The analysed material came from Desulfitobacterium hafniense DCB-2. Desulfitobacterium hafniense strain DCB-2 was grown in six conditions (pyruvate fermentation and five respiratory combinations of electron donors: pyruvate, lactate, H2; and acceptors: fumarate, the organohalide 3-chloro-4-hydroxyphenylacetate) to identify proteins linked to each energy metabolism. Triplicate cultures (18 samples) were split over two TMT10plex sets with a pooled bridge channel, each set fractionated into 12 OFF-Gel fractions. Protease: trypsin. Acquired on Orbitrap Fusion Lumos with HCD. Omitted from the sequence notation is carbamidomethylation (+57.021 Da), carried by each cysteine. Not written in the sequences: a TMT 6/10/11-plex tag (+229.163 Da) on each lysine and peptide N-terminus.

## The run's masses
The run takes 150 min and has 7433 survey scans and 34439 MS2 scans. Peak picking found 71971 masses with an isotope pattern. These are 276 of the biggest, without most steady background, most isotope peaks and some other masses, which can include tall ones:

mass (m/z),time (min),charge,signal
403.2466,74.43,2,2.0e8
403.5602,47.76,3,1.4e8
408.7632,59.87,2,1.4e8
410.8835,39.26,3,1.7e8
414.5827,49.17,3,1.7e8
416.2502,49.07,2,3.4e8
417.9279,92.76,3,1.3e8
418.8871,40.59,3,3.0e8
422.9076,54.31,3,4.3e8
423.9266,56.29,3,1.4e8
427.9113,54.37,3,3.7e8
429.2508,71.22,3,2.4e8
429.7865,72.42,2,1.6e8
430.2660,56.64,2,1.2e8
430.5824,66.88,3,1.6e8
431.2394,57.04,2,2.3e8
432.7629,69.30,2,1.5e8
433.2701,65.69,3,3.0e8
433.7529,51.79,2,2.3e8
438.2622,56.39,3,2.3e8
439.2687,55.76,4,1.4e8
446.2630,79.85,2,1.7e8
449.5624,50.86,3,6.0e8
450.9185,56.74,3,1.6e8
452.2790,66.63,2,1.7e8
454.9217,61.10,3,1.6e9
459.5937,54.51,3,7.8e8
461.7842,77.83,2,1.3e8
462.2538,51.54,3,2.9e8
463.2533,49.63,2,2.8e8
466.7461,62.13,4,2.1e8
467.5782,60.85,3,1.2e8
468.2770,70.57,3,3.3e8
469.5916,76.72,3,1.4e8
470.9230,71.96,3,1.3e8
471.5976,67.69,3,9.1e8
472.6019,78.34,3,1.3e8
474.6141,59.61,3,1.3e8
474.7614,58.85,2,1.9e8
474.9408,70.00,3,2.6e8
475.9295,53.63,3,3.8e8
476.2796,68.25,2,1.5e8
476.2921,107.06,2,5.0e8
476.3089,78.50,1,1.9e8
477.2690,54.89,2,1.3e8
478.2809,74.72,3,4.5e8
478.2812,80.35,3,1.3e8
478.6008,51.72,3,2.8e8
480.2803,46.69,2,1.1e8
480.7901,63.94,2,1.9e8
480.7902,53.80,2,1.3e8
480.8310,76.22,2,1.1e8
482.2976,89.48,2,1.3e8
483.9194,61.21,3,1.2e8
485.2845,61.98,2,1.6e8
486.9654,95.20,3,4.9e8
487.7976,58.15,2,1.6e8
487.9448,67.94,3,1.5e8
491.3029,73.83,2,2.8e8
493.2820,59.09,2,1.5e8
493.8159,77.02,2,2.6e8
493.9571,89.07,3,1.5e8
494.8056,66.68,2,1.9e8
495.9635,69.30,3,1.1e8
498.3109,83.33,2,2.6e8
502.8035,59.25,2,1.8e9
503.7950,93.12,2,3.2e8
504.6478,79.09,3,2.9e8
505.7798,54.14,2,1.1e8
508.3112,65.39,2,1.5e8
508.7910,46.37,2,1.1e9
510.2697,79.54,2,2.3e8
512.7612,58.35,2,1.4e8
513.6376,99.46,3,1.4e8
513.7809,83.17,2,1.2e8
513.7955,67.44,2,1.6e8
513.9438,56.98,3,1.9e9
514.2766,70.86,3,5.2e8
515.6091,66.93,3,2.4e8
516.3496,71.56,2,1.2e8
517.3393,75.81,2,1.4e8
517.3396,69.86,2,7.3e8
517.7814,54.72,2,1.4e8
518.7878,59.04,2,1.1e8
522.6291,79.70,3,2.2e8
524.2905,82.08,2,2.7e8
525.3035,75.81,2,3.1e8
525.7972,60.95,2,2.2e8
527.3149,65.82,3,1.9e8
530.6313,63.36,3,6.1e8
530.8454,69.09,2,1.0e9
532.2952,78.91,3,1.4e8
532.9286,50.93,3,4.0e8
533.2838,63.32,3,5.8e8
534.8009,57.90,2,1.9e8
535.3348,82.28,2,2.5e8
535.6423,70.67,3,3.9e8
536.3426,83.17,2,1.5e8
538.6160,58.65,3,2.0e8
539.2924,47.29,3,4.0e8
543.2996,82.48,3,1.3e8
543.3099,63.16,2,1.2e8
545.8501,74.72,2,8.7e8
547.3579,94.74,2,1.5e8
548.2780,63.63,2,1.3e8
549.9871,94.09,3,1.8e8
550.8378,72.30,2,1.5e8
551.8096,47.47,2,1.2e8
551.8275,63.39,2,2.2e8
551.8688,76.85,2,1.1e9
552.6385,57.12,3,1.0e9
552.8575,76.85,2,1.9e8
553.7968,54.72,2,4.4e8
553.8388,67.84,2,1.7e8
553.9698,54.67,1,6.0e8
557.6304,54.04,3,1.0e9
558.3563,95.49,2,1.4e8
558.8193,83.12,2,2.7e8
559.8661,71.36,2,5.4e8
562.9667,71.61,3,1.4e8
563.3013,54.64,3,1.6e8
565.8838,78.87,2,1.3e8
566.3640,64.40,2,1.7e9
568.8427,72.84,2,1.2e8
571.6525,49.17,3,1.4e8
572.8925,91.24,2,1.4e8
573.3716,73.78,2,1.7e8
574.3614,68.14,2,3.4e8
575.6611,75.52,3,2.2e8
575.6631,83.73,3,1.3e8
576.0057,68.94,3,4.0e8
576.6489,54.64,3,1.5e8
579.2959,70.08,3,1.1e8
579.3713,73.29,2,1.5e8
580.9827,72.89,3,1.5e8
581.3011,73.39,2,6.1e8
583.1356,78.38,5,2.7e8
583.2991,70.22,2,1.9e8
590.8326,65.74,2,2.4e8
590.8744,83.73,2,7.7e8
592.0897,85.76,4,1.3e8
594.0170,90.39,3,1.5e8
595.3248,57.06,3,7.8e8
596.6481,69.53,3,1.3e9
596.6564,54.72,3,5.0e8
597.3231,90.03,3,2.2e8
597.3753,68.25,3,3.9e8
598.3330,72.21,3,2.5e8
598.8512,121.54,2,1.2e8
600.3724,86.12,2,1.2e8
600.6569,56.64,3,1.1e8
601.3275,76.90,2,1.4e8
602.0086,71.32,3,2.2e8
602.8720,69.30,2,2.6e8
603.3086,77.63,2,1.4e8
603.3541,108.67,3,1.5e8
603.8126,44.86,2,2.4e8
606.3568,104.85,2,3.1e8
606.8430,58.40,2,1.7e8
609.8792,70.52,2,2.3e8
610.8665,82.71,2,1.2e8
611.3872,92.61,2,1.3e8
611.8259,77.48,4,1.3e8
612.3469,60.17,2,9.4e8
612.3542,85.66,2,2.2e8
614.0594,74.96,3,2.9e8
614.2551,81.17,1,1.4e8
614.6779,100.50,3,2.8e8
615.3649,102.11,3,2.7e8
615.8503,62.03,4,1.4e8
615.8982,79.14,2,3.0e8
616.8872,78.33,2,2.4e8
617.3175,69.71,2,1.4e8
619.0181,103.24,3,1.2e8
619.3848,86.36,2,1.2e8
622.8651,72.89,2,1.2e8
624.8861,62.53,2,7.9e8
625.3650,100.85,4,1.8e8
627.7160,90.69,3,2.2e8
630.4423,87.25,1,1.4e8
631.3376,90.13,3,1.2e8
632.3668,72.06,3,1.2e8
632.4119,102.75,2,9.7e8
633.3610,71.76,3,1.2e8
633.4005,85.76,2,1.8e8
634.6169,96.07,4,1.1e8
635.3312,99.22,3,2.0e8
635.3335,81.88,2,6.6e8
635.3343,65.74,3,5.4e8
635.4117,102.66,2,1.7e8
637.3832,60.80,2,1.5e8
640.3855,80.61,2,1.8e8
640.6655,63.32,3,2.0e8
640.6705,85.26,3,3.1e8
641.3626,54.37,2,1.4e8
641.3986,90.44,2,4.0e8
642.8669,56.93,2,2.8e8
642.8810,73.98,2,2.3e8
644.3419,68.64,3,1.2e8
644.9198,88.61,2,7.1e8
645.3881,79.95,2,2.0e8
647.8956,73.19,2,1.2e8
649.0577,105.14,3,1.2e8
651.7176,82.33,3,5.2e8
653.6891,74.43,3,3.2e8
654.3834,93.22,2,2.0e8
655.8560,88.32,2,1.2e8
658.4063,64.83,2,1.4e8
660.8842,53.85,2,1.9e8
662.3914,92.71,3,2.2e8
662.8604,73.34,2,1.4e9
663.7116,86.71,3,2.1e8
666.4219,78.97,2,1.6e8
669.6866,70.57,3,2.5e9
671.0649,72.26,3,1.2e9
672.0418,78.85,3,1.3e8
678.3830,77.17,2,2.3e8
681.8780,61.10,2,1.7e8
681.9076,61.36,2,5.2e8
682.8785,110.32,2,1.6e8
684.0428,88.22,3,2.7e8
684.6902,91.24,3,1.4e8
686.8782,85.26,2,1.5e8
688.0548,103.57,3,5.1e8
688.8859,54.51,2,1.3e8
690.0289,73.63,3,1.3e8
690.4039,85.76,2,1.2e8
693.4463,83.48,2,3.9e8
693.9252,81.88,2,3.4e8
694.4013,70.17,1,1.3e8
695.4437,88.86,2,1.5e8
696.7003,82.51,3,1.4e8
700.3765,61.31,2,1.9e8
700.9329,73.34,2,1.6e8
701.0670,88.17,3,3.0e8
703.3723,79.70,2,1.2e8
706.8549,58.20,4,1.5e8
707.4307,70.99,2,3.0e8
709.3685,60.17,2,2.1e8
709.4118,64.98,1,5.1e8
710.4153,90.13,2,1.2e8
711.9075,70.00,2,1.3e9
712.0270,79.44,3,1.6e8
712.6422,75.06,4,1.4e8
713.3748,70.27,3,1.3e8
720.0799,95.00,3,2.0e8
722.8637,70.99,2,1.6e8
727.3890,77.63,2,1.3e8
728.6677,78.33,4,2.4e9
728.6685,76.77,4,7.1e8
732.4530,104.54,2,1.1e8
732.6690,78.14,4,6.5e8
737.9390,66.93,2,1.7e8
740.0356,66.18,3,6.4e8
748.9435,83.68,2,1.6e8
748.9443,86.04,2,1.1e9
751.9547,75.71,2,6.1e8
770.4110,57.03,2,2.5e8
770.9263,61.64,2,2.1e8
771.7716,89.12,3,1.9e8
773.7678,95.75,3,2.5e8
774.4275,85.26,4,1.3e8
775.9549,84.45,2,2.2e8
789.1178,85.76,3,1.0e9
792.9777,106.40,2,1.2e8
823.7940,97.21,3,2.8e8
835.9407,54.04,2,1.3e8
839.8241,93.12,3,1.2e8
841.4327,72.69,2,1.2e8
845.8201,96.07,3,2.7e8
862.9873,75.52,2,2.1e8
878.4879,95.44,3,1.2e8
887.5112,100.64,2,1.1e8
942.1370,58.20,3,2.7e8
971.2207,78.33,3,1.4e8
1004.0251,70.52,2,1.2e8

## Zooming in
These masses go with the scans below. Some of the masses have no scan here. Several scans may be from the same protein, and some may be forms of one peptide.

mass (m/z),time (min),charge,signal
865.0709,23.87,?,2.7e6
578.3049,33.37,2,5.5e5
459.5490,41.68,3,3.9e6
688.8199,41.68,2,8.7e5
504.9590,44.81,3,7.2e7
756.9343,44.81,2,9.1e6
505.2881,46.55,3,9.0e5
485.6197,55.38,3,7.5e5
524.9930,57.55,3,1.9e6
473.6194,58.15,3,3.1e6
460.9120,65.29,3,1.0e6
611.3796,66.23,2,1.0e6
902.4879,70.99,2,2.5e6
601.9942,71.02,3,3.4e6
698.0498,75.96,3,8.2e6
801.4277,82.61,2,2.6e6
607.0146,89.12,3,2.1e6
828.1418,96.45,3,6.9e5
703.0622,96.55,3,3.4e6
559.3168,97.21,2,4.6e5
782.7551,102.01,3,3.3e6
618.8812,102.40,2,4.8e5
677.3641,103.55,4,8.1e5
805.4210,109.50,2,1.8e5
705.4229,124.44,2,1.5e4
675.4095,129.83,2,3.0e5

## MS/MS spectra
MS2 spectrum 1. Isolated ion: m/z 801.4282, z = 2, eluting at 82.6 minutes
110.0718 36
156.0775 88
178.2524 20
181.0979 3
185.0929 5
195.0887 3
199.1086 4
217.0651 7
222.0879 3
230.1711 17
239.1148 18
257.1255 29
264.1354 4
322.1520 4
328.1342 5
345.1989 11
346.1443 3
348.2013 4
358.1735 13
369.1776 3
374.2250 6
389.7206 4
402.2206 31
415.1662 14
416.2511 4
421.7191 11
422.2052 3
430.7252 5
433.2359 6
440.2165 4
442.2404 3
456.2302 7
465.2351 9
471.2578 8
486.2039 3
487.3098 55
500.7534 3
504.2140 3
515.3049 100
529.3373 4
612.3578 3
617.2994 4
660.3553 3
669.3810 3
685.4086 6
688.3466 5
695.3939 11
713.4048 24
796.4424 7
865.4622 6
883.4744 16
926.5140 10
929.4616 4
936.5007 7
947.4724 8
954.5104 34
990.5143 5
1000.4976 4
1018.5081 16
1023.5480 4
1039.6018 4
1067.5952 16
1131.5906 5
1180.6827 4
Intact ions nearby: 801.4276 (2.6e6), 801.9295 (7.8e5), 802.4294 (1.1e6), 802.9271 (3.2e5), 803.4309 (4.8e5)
Rank 1: DGIPTM(+15.99)SAILTTH (confidence 99%)
Peak identities:
110.0718 → immonium H
156.0775 → y1
181.0979 → internal PT-H2O
199.1086 → internal PT
230.1711 → cleaved tag
239.1148 → y2-H2O
257.1255 → y2
328.1342 → internal PTM(+15.99)-H2O
345.1989 → b1
346.1443 → internal PTM(+15.99)
358.1735 → y3
374.2250 → a2
402.2206 → b2
471.2578 → y4
487.3098 → a3
504.2140 → internal PTM(+15.99)SA
515.3049 → b3
612.3578 → b4
617.2994 → internal PTM(+15.99)SAI
685.4086 → a5
695.3939 → b5-H2O
713.4048 → b5
796.4424 → b6-CH4SO
883.4744 → b7-CH4SO
929.4616 → b7-H2O
947.4724 → b7
954.5104 → b8-CH4SO
990.5143 → a8
1000.4976 → b8-H2O
1018.5081 → b8
1023.5480 → y10-CH4SO
1067.5952 → b9-CH4SO
1131.5906 → b9
1180.6827 → b10-CH4SO

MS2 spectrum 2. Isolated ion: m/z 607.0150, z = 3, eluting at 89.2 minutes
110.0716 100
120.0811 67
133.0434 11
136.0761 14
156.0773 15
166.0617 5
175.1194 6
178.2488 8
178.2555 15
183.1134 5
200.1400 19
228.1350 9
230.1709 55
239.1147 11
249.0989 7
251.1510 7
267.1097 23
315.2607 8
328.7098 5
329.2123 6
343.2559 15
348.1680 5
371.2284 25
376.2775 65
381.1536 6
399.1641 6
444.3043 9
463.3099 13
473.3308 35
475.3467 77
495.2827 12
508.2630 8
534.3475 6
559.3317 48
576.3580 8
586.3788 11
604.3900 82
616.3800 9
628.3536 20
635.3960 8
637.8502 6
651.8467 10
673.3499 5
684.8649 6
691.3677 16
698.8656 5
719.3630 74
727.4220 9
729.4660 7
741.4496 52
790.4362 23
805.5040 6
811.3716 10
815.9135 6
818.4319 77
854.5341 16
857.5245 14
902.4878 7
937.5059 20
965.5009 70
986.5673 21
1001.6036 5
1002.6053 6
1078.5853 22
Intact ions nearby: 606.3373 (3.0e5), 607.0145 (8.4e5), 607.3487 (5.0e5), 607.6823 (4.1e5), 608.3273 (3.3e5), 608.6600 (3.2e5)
Rank 1: ITDCVFIHEVK (confidence 99%)
Peak identities:
110.0716 → immonium H
120.0811 → immonium F
133.0434 → immonium C(cam)
230.1709 → cleaved tag
239.1147 → internal HE-CO
249.0989 → internal HE-H2O
251.1510 → internal IH
267.1097 → internal HE
315.2607 → a1
343.2559 → b1
371.2284 → y4^2+
376.2775 → y1
444.3043 → b2
475.3467 → y2
559.3317 → b3
586.3788 → y3-H2O
604.3900 → y3
691.3677 → a4
719.3630 → b4
741.4496 → y4
790.4362 → a5
818.4319 → b5
854.5341 → y5
937.5059 → a6
965.5009 → b6
1001.6036 → y6
1002.6053 → y6 isotope
1078.5853 → b7

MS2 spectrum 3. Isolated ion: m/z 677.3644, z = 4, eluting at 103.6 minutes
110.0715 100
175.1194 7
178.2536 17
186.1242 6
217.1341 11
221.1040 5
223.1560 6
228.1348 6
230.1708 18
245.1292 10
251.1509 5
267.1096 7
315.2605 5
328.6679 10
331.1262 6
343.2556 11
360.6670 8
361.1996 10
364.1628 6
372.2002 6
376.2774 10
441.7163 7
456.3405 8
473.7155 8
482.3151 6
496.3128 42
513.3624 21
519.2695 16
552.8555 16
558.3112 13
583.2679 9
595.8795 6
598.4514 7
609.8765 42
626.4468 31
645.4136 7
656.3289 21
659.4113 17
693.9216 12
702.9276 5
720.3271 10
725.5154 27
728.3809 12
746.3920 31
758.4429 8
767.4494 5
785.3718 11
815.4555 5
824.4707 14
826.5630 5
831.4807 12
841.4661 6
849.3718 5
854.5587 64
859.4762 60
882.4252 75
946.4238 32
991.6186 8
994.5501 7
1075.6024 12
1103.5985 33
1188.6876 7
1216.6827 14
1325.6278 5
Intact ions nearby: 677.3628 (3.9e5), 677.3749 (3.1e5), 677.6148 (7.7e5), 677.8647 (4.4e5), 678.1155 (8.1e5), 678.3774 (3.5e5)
Rank 1: LIGIVEHLNVSENIPEHFM(+15.99)NR (confidence 99%)
Peak identities:
110.0715 → immonium H
175.1194 → y1
223.1560 → internal HL-CO
228.1348 → internal LN
230.1708 → cleaved tag
251.1509 → internal HL
267.1096 → internal EH
315.2605 → a1
328.6679 → y5-CH4SO^2+
331.1262 → internal SEN
343.2556 → b1
360.6670 → y5^2+
364.1628 → internal PEH
372.2002 → y3-CH4SO
441.7163 → y7-CH4SO^2+
456.3405 → b2
473.7155 → y7^2+
496.3128 → b7^2+
513.3624 → b3
519.2695 → y4-CH4SO
552.8555 → b8^2+
583.2679 → y4
598.4514 → a4
609.8765 → b9^2+
626.4468 → b4
656.3289 → y5-CH4SO
659.4113 → b10^2+
693.9216 → b11-H2O^2+
702.9276 → b11^2+
720.3271 → y5
725.5154 → b5
758.4429 → b12-H2O^2+
767.4494 → b12^2+
785.3718 → y6-CH4SO
824.4707 → b13^2+
826.5630 → a6
849.3718 → y6
854.5587 → b6
882.4252 → y7-CH4SO
946.4238 → y7
991.6186 → b7
1325.6278 → y11-CH4SO

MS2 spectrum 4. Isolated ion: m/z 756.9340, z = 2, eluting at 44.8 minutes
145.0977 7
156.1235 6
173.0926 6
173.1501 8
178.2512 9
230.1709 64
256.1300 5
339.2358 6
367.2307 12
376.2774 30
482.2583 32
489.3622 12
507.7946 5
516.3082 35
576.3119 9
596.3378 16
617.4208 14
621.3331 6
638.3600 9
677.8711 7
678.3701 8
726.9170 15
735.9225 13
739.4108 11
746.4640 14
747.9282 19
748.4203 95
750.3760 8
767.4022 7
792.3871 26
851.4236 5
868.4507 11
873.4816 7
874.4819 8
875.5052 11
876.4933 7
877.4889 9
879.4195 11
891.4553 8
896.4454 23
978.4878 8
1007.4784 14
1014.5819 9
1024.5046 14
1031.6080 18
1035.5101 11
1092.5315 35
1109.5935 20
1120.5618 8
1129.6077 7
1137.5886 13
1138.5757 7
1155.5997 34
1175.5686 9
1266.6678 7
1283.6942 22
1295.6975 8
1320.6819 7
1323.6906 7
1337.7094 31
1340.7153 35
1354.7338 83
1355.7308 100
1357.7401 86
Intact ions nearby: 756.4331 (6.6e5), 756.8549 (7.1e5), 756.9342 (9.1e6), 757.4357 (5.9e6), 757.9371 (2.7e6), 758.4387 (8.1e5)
Rank 1: HDREEQLK (confidence 99%)
Peak identities:
230.1709 → cleaved tag
339.2358 → a1
367.2307 → b1
376.2774 → y1
482.2583 → b2
489.3622 → y2
507.7946 → y6-NH3^2+
516.3082 → y6^2+
617.4208 → y3
621.3331 → b3-NH3
638.3600 → b3
739.4108 → a4
746.4640 → y4
747.9282 → precursor-H2O^2+
748.4203 → precursor-NH3^2+
750.3760 → b4-NH3
767.4022 → b4
868.4507 → a5
875.5052 → y5
879.4195 → b5-NH3
896.4454 → b5
1007.4784 → b6-NH3
1014.5819 → y6-NH3
1024.5046 → b6
1031.6080 → y6
1109.5935 → a7
1120.5618 → b7-NH3
1129.6077 → y7-NH3
1137.5886 → b7

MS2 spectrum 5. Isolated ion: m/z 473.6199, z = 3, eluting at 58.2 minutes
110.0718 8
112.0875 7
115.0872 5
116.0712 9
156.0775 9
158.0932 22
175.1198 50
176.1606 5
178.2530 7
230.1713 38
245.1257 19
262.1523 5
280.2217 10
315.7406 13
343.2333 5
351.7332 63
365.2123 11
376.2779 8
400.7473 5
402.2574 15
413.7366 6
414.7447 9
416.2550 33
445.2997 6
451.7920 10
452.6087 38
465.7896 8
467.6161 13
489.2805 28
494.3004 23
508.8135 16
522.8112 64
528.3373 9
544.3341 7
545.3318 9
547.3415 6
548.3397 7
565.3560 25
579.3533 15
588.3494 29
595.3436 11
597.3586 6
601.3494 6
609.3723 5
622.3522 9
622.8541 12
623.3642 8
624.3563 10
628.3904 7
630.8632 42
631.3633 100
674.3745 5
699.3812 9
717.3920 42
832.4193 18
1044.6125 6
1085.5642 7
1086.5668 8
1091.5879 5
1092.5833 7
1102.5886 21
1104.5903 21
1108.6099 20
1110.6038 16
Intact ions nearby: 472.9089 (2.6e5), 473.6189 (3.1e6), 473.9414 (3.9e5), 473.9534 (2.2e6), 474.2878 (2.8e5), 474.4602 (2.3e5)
Rank 1: KDEVGGLSR (confidence 99%)
Peak identities:
112.0875 → immonium R-NH3
158.0932 → y1-NH3
175.1198 → y1
230.1713 → cleaved tag
245.1257 → y2-NH3
262.1523 → y2
351.7332 → b2^2+
416.2550 → b3^2+
465.7896 → b4^2+
467.6161 → precursor-H2O^3+
489.2805 → y5
494.3004 → b5^2+
522.8112 → b6^2+
579.3533 → b7^2+
588.3494 → y6
699.3812 → y7-H2O
717.3920 → y7
832.4193 → y8
1044.6125 → b6

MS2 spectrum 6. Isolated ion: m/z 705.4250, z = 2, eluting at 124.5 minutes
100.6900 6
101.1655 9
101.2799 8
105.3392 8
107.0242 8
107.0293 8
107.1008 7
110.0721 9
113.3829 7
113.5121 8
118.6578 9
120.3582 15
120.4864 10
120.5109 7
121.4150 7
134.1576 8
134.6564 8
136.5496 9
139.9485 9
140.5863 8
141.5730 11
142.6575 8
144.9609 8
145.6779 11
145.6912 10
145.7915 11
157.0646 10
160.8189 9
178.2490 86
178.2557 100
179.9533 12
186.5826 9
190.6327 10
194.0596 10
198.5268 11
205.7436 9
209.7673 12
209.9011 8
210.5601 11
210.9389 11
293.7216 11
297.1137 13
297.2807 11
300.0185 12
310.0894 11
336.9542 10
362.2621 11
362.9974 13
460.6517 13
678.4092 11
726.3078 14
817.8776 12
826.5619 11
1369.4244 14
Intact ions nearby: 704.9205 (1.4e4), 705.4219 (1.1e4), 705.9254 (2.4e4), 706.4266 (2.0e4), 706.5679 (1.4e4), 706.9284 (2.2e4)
Rank 1: unknown

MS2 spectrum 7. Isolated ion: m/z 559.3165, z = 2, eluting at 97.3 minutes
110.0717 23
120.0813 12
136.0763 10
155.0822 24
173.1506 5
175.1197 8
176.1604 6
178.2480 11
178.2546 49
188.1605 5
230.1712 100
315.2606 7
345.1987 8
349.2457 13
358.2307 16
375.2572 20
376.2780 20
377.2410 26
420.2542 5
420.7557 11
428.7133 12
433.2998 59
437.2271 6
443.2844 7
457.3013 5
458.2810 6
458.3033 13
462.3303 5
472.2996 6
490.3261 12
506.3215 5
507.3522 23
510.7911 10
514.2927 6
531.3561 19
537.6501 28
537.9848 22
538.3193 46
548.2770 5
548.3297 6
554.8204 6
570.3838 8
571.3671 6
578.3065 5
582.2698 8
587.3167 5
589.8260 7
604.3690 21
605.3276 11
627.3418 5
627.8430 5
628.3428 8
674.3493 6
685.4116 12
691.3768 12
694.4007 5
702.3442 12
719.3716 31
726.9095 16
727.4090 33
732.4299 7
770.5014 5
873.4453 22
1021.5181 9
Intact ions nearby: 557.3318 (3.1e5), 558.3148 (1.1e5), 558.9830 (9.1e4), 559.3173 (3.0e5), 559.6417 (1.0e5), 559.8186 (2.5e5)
Rank 1: QW(+3.99)GNPGLI (confidence 40%)
Peak identities:
230.1712 → cleaved tag
358.2307 → b1
587.3167 → b3-H2O
605.3276 → b3
691.3768 → a4
702.3442 → b4-NH3
719.3716 → b4
873.4453 → b6

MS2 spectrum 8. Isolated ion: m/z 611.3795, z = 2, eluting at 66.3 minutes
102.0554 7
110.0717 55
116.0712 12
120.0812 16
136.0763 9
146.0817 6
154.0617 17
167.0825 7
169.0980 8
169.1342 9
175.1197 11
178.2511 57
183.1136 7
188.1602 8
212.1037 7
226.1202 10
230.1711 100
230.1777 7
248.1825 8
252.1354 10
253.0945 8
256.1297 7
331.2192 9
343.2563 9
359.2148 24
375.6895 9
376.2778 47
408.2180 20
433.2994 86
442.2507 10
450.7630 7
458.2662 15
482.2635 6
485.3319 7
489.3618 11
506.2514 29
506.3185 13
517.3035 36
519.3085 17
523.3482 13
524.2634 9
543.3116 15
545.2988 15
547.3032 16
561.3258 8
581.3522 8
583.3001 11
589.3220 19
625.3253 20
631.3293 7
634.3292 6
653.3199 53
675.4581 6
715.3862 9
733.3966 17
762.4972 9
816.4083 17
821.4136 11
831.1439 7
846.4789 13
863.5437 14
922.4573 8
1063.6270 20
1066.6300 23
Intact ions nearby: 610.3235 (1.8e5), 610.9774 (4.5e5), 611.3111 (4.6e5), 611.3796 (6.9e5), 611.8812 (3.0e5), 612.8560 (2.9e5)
Rank 1: ETSSVLK (confidence 99%)
Peak identities:
102.0554 → immonium E
230.1711 → cleaved tag
331.2192 → a1
359.2148 → b1
376.2778 → y1
442.2507 → b2-H2O
489.3618 → y2
634.3292 → b4
675.4581 → y4
715.3862 → b5-H2O
733.3966 → b5
762.4972 → y5
846.4789 → b6
863.5437 → y6

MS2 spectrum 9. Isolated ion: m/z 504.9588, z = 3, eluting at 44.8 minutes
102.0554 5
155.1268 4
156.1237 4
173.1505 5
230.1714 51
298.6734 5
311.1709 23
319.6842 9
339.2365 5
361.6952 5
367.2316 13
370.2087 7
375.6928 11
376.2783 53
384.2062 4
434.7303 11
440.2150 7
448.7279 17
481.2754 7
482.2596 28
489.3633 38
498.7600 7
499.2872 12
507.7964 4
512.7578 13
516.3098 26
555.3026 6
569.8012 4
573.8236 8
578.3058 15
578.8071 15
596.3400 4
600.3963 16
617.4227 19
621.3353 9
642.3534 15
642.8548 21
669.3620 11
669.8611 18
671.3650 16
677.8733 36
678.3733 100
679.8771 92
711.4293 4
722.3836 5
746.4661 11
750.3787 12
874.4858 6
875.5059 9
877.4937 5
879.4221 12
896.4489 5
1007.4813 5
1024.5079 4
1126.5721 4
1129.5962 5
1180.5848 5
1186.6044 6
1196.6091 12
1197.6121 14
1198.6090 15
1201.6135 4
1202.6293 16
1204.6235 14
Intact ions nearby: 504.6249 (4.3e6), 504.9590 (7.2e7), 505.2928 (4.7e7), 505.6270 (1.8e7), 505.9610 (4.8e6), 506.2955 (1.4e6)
The same neutral mass as scan 4, at another charge and at about the same time. Shared peaks include scan 4's b5, b6, y1, y2, y3, y4, y5 and y6^2+.
Rank 1: HDREEQLK (confidence 99%)
Peak identities:
102.0554 → immonium E
230.1714 → cleaved tag
311.1709 → b3-NH3^2+
319.6842 → b3^2+
339.2365 → a1
367.2316 → b1
375.6928 → b4-NH3^2+
376.2783 → y1
384.2062 → b4^2+
440.2150 → b5-NH3^2+
448.7279 → b5^2+
482.2596 → b2
489.3633 → y2
499.2872 → precursor-NH3^3+
507.7964 → y6-NH3^2+
512.7578 → b6^2+
516.3098 → y6^2+
573.8236 → y7^2+
600.3963 → y3-NH3
617.4227 → y3
621.3353 → b3-NH3
746.4661 → y4
750.3787 → b4-NH3
875.5059 → y5
879.4221 → b5-NH3
896.4489 → b5
1007.4813 → b6-NH3
1024.5079 → b6

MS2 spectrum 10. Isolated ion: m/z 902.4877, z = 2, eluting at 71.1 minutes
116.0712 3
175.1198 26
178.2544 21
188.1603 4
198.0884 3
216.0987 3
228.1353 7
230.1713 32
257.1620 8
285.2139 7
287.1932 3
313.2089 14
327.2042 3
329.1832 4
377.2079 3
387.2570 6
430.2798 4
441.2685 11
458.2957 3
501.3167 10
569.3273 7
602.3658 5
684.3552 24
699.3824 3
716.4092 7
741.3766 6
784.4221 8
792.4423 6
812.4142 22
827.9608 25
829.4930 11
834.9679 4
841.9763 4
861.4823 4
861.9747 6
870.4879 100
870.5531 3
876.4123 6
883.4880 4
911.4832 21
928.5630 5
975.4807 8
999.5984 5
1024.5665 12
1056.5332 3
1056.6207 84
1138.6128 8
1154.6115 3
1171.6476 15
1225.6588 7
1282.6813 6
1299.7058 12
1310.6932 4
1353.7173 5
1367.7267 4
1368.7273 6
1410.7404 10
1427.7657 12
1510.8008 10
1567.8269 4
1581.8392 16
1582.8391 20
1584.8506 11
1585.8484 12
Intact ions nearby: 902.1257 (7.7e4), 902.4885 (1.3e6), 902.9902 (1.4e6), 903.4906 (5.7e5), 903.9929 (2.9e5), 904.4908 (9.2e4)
Rank 1: M(+15.99)QQDGAVINTAGVVR (confidence 99%)
Peak identities:
175.1198 → y1
228.1353 → internal GAV
230.1713 → cleaved tag
257.1620 → y2-NH3
327.2042 → internal VIN
329.1832 → internal INT
377.2079 → b1
430.2798 → y4
441.2685 → b2-CH4SO
501.3167 → y5
569.3273 → b3-CH4SO
602.3658 → y6
684.3552 → b4-CH4SO
699.3824 → y7-NH3
716.4092 → y7
741.3766 → b5-CH4SO
812.4142 → b6-CH4SO
829.4930 → y8
870.4879 → precursor-CH4SO^2+
876.4123 → b6
911.4832 → b7-CH4SO
928.5630 → y9
975.4807 → b7
999.5984 → y10
1024.5665 → b8-CH4SO
1056.6207 → y11
1138.6128 → b9-CH4SO
1154.6115 → y12-NH3
1171.6476 → y12
1282.6813 → y13-NH3
1299.7058 → y13
1310.6932 → b11-CH4SO
1367.7267 → b12-CH4SO
1368.7273 → b12-CH4SO isotope
1410.7404 → y14-NH3
1427.7657 → y14

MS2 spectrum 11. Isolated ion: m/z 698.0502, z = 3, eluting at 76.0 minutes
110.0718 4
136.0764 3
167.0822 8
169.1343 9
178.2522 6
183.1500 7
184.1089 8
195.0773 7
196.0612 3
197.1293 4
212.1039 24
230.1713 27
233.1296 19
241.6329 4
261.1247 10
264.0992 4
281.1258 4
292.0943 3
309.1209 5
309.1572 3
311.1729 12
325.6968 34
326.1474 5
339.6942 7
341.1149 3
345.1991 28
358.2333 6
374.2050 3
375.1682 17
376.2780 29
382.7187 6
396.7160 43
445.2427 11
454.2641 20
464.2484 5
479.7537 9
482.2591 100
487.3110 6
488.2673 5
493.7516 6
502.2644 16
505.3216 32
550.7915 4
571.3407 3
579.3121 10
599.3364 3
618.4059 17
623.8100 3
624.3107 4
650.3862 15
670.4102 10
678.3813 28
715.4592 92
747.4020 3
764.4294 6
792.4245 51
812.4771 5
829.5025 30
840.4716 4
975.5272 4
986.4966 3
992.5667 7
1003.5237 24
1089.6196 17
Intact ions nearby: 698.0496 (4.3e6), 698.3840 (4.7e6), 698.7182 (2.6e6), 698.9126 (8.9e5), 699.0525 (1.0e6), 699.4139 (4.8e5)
Rank 1: DHPVNPNPYNPLQ(+0.98)K (confidence 99%)
Peak identities:
110.0718 → immonium H
136.0764 → immonium Y
169.1343 → internal PV-CO
184.1089 → internal NP-CO
197.1293 → internal PV
212.1039 → internal NP
230.1713 → cleaved tag
233.1296 → internal PY-CO
241.6329 → b2^2+
261.1247 → internal PY
309.1572 → internal PNP
311.1729 → internal PVN
326.1474 → internal NPN
339.6942 → b4^2+
345.1991 → b1
358.2333 → y4^2+
375.1682 → internal NPY
376.2780 → y1
396.7160 → b5^2+
445.2427 → b6^2+
454.2641 → a2
464.2484 → b2-H2O
482.2591 → b2
487.3110 → y2-H2O
493.7516 → b7-NH3^2+
502.2644 → b7^2+
505.3216 → y2
550.7915 → b8^2+
579.3121 → b3
618.4059 → y3
623.8100 → b9-NH3^2+
624.3107 → b9-NH3^2+ isotope
650.3862 → a4
678.3813 → b4
715.4592 → y4
764.4294 → a5
792.4245 → b5
812.4771 → y5-NH3
829.5025 → y5
975.5272 → a7
986.4966 → b7-NH3
992.5667 → y6
1003.5237 → b7
1089.6196 → y7

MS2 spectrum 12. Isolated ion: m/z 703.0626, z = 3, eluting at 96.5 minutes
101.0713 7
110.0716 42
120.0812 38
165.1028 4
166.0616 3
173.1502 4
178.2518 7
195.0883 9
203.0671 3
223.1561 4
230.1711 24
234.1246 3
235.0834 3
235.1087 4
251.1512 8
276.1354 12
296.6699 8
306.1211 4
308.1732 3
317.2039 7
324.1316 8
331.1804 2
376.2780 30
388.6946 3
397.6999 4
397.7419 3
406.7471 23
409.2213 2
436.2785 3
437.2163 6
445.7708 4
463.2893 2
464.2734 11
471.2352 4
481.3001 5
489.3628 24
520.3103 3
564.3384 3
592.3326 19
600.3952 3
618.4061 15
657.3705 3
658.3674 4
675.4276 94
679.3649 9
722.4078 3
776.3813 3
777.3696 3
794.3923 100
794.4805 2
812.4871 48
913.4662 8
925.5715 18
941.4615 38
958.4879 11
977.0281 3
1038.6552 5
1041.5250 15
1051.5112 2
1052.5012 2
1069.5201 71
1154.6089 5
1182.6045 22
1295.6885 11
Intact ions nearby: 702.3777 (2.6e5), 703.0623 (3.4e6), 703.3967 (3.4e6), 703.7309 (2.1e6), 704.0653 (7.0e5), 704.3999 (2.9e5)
Rank 1: SFQSDFQILHGEIK (confidence 99%)
Peak identities:
101.0713 → immonium Q
110.0716 → immonium H
120.0812 → immonium F
195.0883 → internal HG
203.0671 → internal SD
223.1561 → internal LH-CO
230.1711 → cleaved tag
251.1512 → internal LH
276.1354 → internal FQ
306.1211 → internal HGE-H2O
308.1732 → internal LHG
317.2039 → b1
324.1316 → internal HGE
376.2780 → y1
397.7419 → y5-H2O^2+
406.7471 → y5^2+
436.2785 → a2
437.2163 → internal LHGE
463.2893 → y6^2+
464.2734 → b2
489.3628 → y2
564.3384 → a3
592.3326 → b3
600.3952 → y3-H2O
618.4061 → y3
675.4276 → y4
679.3649 → b4
776.3813 → b5-H2O
777.3696 → b5-NH3
794.3923 → b5
794.4805 → y5-H2O
812.4871 → y5
913.4662 → a6
925.5715 → y6
941.4615 → b6
1038.6552 → y7
1041.5250 → a7
1051.5112 → b7-H2O
1052.5012 → b7-NH3
1069.5201 → b7
1154.6089 → a8
1182.6045 → b8
1295.6885 → b9

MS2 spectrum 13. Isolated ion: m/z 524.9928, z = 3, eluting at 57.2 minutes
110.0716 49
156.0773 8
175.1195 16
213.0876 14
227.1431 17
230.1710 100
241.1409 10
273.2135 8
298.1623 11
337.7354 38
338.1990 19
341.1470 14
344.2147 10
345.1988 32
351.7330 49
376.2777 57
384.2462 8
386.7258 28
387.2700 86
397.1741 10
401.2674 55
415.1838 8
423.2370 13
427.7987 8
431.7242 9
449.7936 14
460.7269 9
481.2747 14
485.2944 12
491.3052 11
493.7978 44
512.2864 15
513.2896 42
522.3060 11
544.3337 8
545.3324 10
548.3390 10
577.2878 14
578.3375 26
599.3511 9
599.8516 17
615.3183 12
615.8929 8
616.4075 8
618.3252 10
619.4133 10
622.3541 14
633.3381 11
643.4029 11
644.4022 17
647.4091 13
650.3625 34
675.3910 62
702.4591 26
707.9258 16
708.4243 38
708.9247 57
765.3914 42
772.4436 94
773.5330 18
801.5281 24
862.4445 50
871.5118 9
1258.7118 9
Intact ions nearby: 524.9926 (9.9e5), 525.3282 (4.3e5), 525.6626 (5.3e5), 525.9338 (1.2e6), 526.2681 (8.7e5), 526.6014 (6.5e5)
Rank 1: DKVPPSDK (confidence 99%)
Peak identities:
230.1710 → cleaved tag
338.1990 → y4^2+
345.1988 → b1
351.7330 → b2^2+
376.2777 → y1
386.7258 → y5^2+
397.1741 → internal PPSD
401.2674 → b3^2+
449.7936 → b4^2+
491.3052 → y2
578.3375 → y3
599.3511 → b7^2+
675.3910 → y4
702.4591 → b2
772.4436 → y5
773.5330 → a3
801.5281 → b3
871.5118 → y6

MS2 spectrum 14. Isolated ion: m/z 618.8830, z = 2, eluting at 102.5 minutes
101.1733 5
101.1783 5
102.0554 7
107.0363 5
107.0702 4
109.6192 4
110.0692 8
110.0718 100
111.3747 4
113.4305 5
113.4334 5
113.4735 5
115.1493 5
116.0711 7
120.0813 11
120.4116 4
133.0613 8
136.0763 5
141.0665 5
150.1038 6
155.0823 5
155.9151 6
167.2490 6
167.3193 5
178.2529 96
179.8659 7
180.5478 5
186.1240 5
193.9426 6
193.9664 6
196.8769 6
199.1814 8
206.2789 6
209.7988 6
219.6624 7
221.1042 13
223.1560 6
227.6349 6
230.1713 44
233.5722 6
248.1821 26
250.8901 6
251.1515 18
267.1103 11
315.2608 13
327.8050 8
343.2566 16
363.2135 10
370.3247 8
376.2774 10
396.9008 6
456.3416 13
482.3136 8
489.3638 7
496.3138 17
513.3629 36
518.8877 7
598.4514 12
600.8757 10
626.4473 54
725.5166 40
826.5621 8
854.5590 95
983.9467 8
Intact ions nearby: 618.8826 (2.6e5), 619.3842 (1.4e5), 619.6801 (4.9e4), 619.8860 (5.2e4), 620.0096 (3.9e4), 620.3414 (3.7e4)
Against scan 3, the neutral mass is about 1469.68 Da lighter. Recurring here: scan 3's b1, b2, b3, b4, b5, b6 and b7^2+.
Rank 1: LIGIVEHLN (confidence 99%)
Peak identities:
102.0554 → immonium E
110.0718 → immonium H
133.0613 → y1
223.1560 → internal HL-CO
230.1713 → cleaved tag
251.1515 → internal HL
267.1103 → internal EH
315.2608 → a1
343.2566 → b1
456.3416 → b2
496.3138 → b7^2+
513.3629 → b3
598.4514 → a4
626.4473 → b4
725.5166 → b5
826.5621 → a6
854.5590 → b6

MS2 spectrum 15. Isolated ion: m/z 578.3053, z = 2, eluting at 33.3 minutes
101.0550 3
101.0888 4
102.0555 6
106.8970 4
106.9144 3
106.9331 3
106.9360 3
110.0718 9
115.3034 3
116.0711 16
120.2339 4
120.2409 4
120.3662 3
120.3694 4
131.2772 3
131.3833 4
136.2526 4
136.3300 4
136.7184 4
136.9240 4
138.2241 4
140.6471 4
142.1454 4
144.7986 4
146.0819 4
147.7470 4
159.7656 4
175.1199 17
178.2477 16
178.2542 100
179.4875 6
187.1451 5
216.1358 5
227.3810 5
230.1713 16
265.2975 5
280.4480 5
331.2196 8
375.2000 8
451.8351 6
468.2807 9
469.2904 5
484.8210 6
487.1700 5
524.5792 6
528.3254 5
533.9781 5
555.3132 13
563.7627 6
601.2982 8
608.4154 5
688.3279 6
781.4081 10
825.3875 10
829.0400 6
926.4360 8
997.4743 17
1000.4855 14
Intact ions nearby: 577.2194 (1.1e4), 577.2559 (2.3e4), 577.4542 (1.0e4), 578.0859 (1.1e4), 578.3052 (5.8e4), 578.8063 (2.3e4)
Rank 1: THSPEAER (confidence 98%)
Peak identities:
102.0555 → immonium E
110.0718 → immonium H
175.1199 → y1
230.1713 → cleaved tag
331.2196 → b1
375.2000 → y3
468.2807 → b2
555.3132 → b3
601.2982 → y5
688.3279 → y6
781.4081 → b5
825.3875 → y7

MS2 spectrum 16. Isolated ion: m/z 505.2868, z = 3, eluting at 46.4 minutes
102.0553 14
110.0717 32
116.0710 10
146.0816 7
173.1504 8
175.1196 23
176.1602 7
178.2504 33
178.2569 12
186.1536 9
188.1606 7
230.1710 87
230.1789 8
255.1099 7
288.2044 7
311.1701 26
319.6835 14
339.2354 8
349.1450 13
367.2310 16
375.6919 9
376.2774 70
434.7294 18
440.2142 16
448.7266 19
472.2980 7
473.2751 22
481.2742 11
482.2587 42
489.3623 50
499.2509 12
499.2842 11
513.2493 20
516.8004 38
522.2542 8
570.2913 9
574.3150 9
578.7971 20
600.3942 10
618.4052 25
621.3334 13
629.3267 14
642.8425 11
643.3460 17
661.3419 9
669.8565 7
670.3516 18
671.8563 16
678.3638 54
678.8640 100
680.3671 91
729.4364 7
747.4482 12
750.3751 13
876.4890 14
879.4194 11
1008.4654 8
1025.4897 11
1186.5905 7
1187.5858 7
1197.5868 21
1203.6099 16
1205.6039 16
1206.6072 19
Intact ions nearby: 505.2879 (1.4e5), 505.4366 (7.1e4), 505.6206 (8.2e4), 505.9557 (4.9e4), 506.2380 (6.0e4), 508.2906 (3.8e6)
Against scan 9, the neutral mass is about 0.98 Da heavier. The peaks in common include scan 9's b1, b2, b3^2+, b5^2+, y1 and y2. Moved by the same mass, divided by the ion's charge: scan 9's b6 to 1025.4897, b6^2+ to 513.2493, y3 to 618.4052, y4 to 747.4482, y5 to 876.4890.
Rank 1: HDREEQ(+0.98)LK (confidence 99%)
Peak identities:
102.0553 → immonium E
110.0717 → immonium H
230.1710 → cleaved tag
311.1701 → b3-NH3^2+
319.6835 → b3^2+
339.2354 → a1
367.2310 → b1
375.6919 → b4-NH3^2+
376.2774 → y1
440.2142 → b5-NH3^2+
448.7266 → b5^2+
482.2587 → b2
489.3623 → y2
499.2842 → precursor-H2O^3+
513.2493 → b6^2+
516.8004 → y6^2+
574.3150 → y7^2+
600.3942 → y3-H2O
618.4052 → y3
621.3334 → b3-NH3
729.4364 → y4-H2O
747.4482 → y4
750.3751 → b4-NH3
876.4890 → y5
879.4194 → b5-NH3
1008.4654 → b6-NH3
1025.4897 → b6

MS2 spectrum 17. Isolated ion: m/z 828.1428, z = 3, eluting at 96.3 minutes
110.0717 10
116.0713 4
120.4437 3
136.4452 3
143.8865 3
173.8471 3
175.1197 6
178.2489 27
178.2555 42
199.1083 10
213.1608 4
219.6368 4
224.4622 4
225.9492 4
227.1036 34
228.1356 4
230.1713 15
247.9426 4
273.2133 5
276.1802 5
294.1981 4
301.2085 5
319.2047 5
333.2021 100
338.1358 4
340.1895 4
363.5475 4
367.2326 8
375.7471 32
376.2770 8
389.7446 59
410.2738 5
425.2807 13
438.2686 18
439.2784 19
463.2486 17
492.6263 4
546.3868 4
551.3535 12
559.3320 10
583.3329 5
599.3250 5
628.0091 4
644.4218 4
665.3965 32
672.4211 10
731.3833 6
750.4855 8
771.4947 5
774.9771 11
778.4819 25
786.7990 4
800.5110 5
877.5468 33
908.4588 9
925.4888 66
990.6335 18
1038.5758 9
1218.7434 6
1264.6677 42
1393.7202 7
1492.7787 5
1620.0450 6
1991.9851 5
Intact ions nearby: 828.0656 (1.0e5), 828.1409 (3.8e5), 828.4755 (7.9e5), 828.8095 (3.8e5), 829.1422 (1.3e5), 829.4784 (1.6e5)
Rank 1: AHLNIVLVEPEIPPNTGNVAR (confidence 99%)
Peak identities:
110.0717 → immonium H
175.1197 → y1
199.1083 → internal EP-CO
213.1608 → internal IV
219.6368 → b2^2+
227.1036 → internal EP
228.1356 → internal LN
230.1713 → cleaved tag
273.2133 → a1
276.1802 → b3^2+
301.2085 → b1
333.2021 → b4^2+
340.1895 → internal PEI
389.7446 → b5^2+
410.2738 → a2
438.2686 → b2
439.2784 → b6^2+
463.2486 → y9^2+
551.3535 → b3
599.3250 → y6-H2O
665.3965 → b4
731.3833 → y7
750.4855 → a5
778.4819 → b5
877.5468 → b6
908.4588 → y9-NH3
925.4888 → y9
990.6335 → b7
1038.5758 → y10
1218.7434 → b9
1264.6677 → y12
1393.7202 → y13
1492.7787 → y14

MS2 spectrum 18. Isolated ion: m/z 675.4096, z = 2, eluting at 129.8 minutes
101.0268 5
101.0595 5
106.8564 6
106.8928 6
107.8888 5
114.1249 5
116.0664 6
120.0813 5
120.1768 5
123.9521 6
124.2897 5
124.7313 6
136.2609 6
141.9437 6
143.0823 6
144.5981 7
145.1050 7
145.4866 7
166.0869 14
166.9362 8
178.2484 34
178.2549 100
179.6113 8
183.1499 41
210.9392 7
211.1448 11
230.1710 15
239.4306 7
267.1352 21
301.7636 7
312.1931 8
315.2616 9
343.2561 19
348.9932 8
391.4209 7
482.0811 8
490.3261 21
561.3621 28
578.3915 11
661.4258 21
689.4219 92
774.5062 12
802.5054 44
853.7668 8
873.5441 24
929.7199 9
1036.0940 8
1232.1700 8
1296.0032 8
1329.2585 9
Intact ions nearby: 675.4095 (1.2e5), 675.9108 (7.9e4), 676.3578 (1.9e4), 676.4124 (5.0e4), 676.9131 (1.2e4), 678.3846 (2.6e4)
Rank 1: IFAQLAPITF (confidence 99%)
Peak identities:
120.0813 → immonium F
166.0869 → y1
230.1710 → cleaved tag
267.1352 → y2
312.1931 → internal PIT
315.2616 → a1
343.2561 → b1
490.3261 → b2
561.3621 → b3
661.4258 → a4
689.4219 → b4
774.5062 → a5
802.5054 → b5
873.5441 → b6

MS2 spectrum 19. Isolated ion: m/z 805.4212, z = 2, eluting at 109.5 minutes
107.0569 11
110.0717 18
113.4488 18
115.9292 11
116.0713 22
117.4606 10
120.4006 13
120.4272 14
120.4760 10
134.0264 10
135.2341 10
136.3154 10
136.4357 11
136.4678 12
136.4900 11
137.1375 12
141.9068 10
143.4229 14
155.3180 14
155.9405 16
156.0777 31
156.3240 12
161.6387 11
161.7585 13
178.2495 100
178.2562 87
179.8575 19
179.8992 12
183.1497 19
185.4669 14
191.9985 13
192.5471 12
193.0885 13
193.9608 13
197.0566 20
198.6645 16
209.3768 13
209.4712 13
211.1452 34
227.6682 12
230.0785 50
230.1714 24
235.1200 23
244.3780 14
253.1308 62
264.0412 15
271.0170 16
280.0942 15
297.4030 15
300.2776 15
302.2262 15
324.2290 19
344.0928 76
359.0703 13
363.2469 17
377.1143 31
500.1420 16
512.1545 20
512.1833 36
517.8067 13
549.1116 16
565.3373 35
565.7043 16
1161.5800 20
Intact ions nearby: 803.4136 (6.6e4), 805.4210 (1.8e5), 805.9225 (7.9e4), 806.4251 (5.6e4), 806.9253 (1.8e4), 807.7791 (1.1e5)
Rank 1: no peptide assigned

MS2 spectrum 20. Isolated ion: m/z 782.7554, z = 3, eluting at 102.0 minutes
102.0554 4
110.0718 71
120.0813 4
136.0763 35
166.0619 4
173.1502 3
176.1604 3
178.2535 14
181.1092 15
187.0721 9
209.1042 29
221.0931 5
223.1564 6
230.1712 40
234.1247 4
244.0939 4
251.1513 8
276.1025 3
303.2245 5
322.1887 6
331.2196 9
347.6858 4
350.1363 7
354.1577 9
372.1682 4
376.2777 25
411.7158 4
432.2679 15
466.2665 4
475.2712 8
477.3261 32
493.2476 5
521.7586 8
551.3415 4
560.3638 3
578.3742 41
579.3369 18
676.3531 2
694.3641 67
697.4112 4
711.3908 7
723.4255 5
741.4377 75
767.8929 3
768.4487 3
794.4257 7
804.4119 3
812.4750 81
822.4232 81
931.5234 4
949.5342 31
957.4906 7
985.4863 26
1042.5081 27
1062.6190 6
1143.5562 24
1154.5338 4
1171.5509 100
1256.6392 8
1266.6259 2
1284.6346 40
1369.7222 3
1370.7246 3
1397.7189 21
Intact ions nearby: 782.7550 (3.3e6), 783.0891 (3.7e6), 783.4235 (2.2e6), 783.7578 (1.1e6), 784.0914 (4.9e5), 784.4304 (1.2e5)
Rank 1: TTFDQYGELLHAYTTK (confidence 99%)
Peak identities:
102.0554 → immonium E
110.0718 → immonium H
120.0813 → immonium F
136.0763 → immonium Y
181.1092 → internal HA-CO
187.0721 → internal GE
209.1042 → internal HA
221.0931 → internal YG
223.1564 → internal LH-CO
230.1712 → cleaved tag
244.0939 → internal DQ
251.1513 → internal LH
303.2245 → a1
322.1887 → internal LHA
331.2196 → b1
350.1363 → internal YGE
372.1682 → internal HAY
376.2777 → y1
432.2679 → b2
466.2665 → y6-H2O^2+
475.2712 → y6^2+
477.3261 → y2
551.3415 → a3
560.3638 → y3-H2O
578.3742 → y3
579.3369 → b3
676.3531 → b4-H2O
694.3641 → b4
723.4255 → y4-H2O
741.4377 → y4
767.8929 → b11^2+
794.4257 → a5
804.4119 → b5-H2O
812.4750 → y5
822.4232 → b5
931.5234 → y6-H2O
949.5342 → y6
957.4906 → a6
985.4863 → b6
1042.5081 → b7
1062.6190 → y7
1143.5562 → a8
1154.5338 → b8-NH3
1171.5509 → b8
1256.6392 → a9
1266.6259 → b9-H2O
1284.6346 → b9
1369.7222 → a10
1370.7246 → a10 isotope
1397.7189 → b10

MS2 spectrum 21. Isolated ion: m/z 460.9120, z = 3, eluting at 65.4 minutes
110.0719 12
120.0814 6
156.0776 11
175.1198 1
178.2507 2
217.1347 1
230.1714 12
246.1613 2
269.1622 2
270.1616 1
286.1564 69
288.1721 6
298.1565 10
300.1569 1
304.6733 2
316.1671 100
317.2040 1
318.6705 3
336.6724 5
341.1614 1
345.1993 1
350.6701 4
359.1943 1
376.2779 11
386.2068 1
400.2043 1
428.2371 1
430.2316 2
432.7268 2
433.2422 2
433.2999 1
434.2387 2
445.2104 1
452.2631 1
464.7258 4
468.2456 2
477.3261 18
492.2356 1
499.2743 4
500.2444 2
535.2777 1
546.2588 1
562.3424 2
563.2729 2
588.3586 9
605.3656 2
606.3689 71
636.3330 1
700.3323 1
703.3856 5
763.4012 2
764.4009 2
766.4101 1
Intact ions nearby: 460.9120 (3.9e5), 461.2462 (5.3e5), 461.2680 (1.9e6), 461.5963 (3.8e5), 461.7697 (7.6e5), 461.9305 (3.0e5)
Rank 1: DM(+15.99)AHVEAIIH (confidence 90%)
Peak identities:
110.0719 → immonium H
156.0776 → y1
230.1714 → cleaved tag
269.1622 → y2
317.2040 → a1
345.1993 → b1
350.6701 → b4^2+
400.2043 → b5^2+
428.2371 → b2-CH4SO
464.7258 → b6^2+
492.2356 → b2
499.2743 → b3-CH4SO
500.2444 → b7^2+
535.2777 → a3
563.2729 → b3
636.3330 → b4-CH4SO
700.3323 → b4

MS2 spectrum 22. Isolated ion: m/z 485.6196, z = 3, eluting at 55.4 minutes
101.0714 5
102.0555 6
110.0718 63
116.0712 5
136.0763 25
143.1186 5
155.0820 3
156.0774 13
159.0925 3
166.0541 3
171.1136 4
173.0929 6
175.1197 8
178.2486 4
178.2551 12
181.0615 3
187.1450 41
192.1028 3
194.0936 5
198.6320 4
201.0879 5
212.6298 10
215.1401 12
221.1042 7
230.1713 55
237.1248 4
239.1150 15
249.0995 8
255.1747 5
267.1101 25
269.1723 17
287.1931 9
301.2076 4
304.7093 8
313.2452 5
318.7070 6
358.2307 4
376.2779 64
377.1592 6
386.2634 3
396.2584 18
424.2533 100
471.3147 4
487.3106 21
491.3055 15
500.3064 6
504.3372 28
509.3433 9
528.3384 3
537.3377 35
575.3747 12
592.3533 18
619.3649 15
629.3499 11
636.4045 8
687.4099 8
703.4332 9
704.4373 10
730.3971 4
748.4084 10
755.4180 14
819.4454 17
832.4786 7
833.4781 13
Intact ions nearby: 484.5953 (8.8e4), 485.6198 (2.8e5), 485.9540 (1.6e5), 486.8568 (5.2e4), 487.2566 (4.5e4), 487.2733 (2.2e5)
Rank 1: GHLVAEDQK (confidence 99%)
Peak identities:
101.0714 → immonium Q
102.0555 → immonium E
110.0718 → immonium H
143.1186 → internal VA-CO
171.1136 → internal VA
173.0929 → internal AE-CO
201.0879 → internal AE
212.6298 → b2^2+
230.1713 → cleaved tag
269.1723 → b3^2+
287.1931 → b1
318.7070 → b4^2+
376.2779 → y1
396.2584 → a2
424.2533 → b2
487.3106 → y2-NH3
504.3372 → y2
509.3433 → a3
537.3377 → b3
619.3649 → y3
636.4045 → b4
730.3971 → y4-H2O
748.4084 → y4
819.4454 → y5

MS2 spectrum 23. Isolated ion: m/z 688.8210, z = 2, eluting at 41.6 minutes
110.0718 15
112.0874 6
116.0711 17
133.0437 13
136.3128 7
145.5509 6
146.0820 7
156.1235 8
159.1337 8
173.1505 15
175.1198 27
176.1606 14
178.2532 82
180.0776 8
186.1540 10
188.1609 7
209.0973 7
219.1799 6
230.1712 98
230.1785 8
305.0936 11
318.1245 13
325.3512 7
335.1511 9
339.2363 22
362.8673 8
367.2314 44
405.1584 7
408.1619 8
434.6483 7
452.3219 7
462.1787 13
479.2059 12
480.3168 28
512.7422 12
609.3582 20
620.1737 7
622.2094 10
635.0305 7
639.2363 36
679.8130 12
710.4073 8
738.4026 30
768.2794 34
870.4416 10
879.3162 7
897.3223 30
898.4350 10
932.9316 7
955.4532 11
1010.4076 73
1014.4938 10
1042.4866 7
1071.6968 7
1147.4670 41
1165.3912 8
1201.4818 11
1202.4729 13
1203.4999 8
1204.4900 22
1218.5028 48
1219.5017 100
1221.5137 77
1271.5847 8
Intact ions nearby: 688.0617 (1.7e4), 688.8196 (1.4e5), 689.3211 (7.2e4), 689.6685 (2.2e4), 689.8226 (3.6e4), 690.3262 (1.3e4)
Rank 1: HLEECGSCR (confidence 99%)
Peak identities:
110.0718 → immonium H
112.0874 → immonium R-NH3
133.0437 → immonium C(cam)
175.1198 → y1
230.1712 → cleaved tag
305.0936 → internal CGS
318.1245 → y2-NH3
335.1511 → y2
339.2363 → a1
367.2314 → b1
405.1584 → y3-NH3
452.3219 → a2
462.1787 → y4-NH3
479.2059 → y4
480.3168 → b2
512.7422 → b7-H2O^2+
609.3582 → b3
622.2094 → y5-NH3
639.2363 → y5
679.8130 → precursor-H2O^2+
710.4073 → a4
738.4026 → b4
768.2794 → y6
870.4416 → a5
879.3162 → y7-H2O
897.3223 → y7
898.4350 → b5
955.4532 → b6
1010.4076 → y8
1014.4938 → a7
1042.4866 → b7

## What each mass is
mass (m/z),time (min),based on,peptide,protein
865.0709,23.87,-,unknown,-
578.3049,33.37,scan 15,THSPEAER,Circadian input-output histidine kinase CikA (B8FWP4)
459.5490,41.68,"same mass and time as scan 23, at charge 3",HLEECGSCR,Zinc-finger domain-containing protein (B8FZU9)
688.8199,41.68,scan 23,HLEECGSCR,Zinc-finger domain-containing protein (B8FZU9)
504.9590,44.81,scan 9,HDREEQLK,Outer membrane efflux protein (B8FWI2)
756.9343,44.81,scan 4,HDREEQLK,Outer membrane efflux protein (B8FWI2)
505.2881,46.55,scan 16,HDREEQ(+0.98)LK,Outer membrane efflux protein (B8FWI2)
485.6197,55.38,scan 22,GHLVAEDQK,Methyl-accepting chemotaxis sensory transducer (B8G0T2)
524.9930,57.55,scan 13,DKVPPSDK,"Ni/Fe-hydrogenase, b-type cytochrome subunit (B8FWF5)"
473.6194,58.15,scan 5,KDEVGGLSR,Methyl-accepting chemotaxis sensory transducer (B8G0T2)
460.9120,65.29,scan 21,DM(+15.99)AHVEAIIH,ffh
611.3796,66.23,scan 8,ETSSVLK,Type I restriction enzyme endonuclease subunit (B8FSI0)
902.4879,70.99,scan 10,M(+15.99)QQDGAVINTAGVVR,Methyl-accepting chemotaxis sensory transducer (B8G0T2)
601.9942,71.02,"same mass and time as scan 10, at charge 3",M(+15.99)QQDGAVINTAGVVR,Methyl-accepting chemotaxis sensory transducer (B8G0T2)
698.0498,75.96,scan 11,DHPVNPNPYNPLQ(+0.98)K,"Ni/Fe-hydrogenase, b-type cytochrome subunit (B8FWF5)"
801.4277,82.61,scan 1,DGIPTM(+15.99)SAILTTH,Type I restriction enzyme endonuclease subunit (B8FSI0)
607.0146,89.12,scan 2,ITDCVFIHEVK,Circadian input-output histidine kinase CikA (B8FWP4)
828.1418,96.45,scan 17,AHLNIVLVEPEIPPNTGNVAR,Putative tRNA (cytidine(34)-2'-O)-methyltransferase (B8FTJ9)
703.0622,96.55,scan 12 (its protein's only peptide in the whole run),SFQSDFQILHGEIK,Uncharacterized protein (B8FX39) (rests on one peptide)
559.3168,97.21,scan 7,QW(+3.99)GNPGLI (only a guess),"Putative tRNA (cytidine(34)-2'-O)-methyltransferase (B8FTJ9), if the peptide is right"
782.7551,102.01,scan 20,TTFDQYGELLHAYTTK,Type I restriction enzyme endonuclease subunit (B8FSI0)
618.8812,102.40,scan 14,LIGIVEHLN,Methyl-accepting chemotaxis sensory transducer (B8G0T2)
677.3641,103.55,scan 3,LIGIVEHLNVSENIPEHFM(+15.99)NR,Methyl-accepting chemotaxis sensory transducer (B8G0T2)
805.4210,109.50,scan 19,unknown,-
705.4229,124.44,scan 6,unknown,-
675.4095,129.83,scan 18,IFAQLAPITF,Zinc-finger domain-containing protein (B8FZU9)

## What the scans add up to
- Scans 1, 8 and 20: 3 peptides of Type I restriction enzyme endonuclease subunit (Dhaf_3955, B8FSI0). These scans cover residues 459-474, 564-576 and 949-955 of its 1042 residues.
- Scans 2 and 15: 2 peptides of Circadian input-output histidine kinase CikA (Dhaf_4541, B8FWP4). These scans cover residues 137-147 and 485-492 of its 896 residues.
- Scans 3, 5, 10, 14 and 22: 5 peptides of Methyl-accepting chemotaxis sensory transducer (Dhaf_0283, B8G0T2). These scans cover residues 39-53, 192-221 and 294-302 of its 541 residues.
- Scans 11 and 13: 2 peptides of Ni/Fe-hydrogenase, b-type cytochrome subunit (Dhaf_2741, B8FWF5). These scans cover residues 100-113 and 194-201 of its 207 residues.
- Scans 18 and 23: 2 peptides of Zinc-finger domain-containing protein (Dhaf_1113, B8FZU9). These scans cover residues 35-43 and 220-229 of its 374 residues.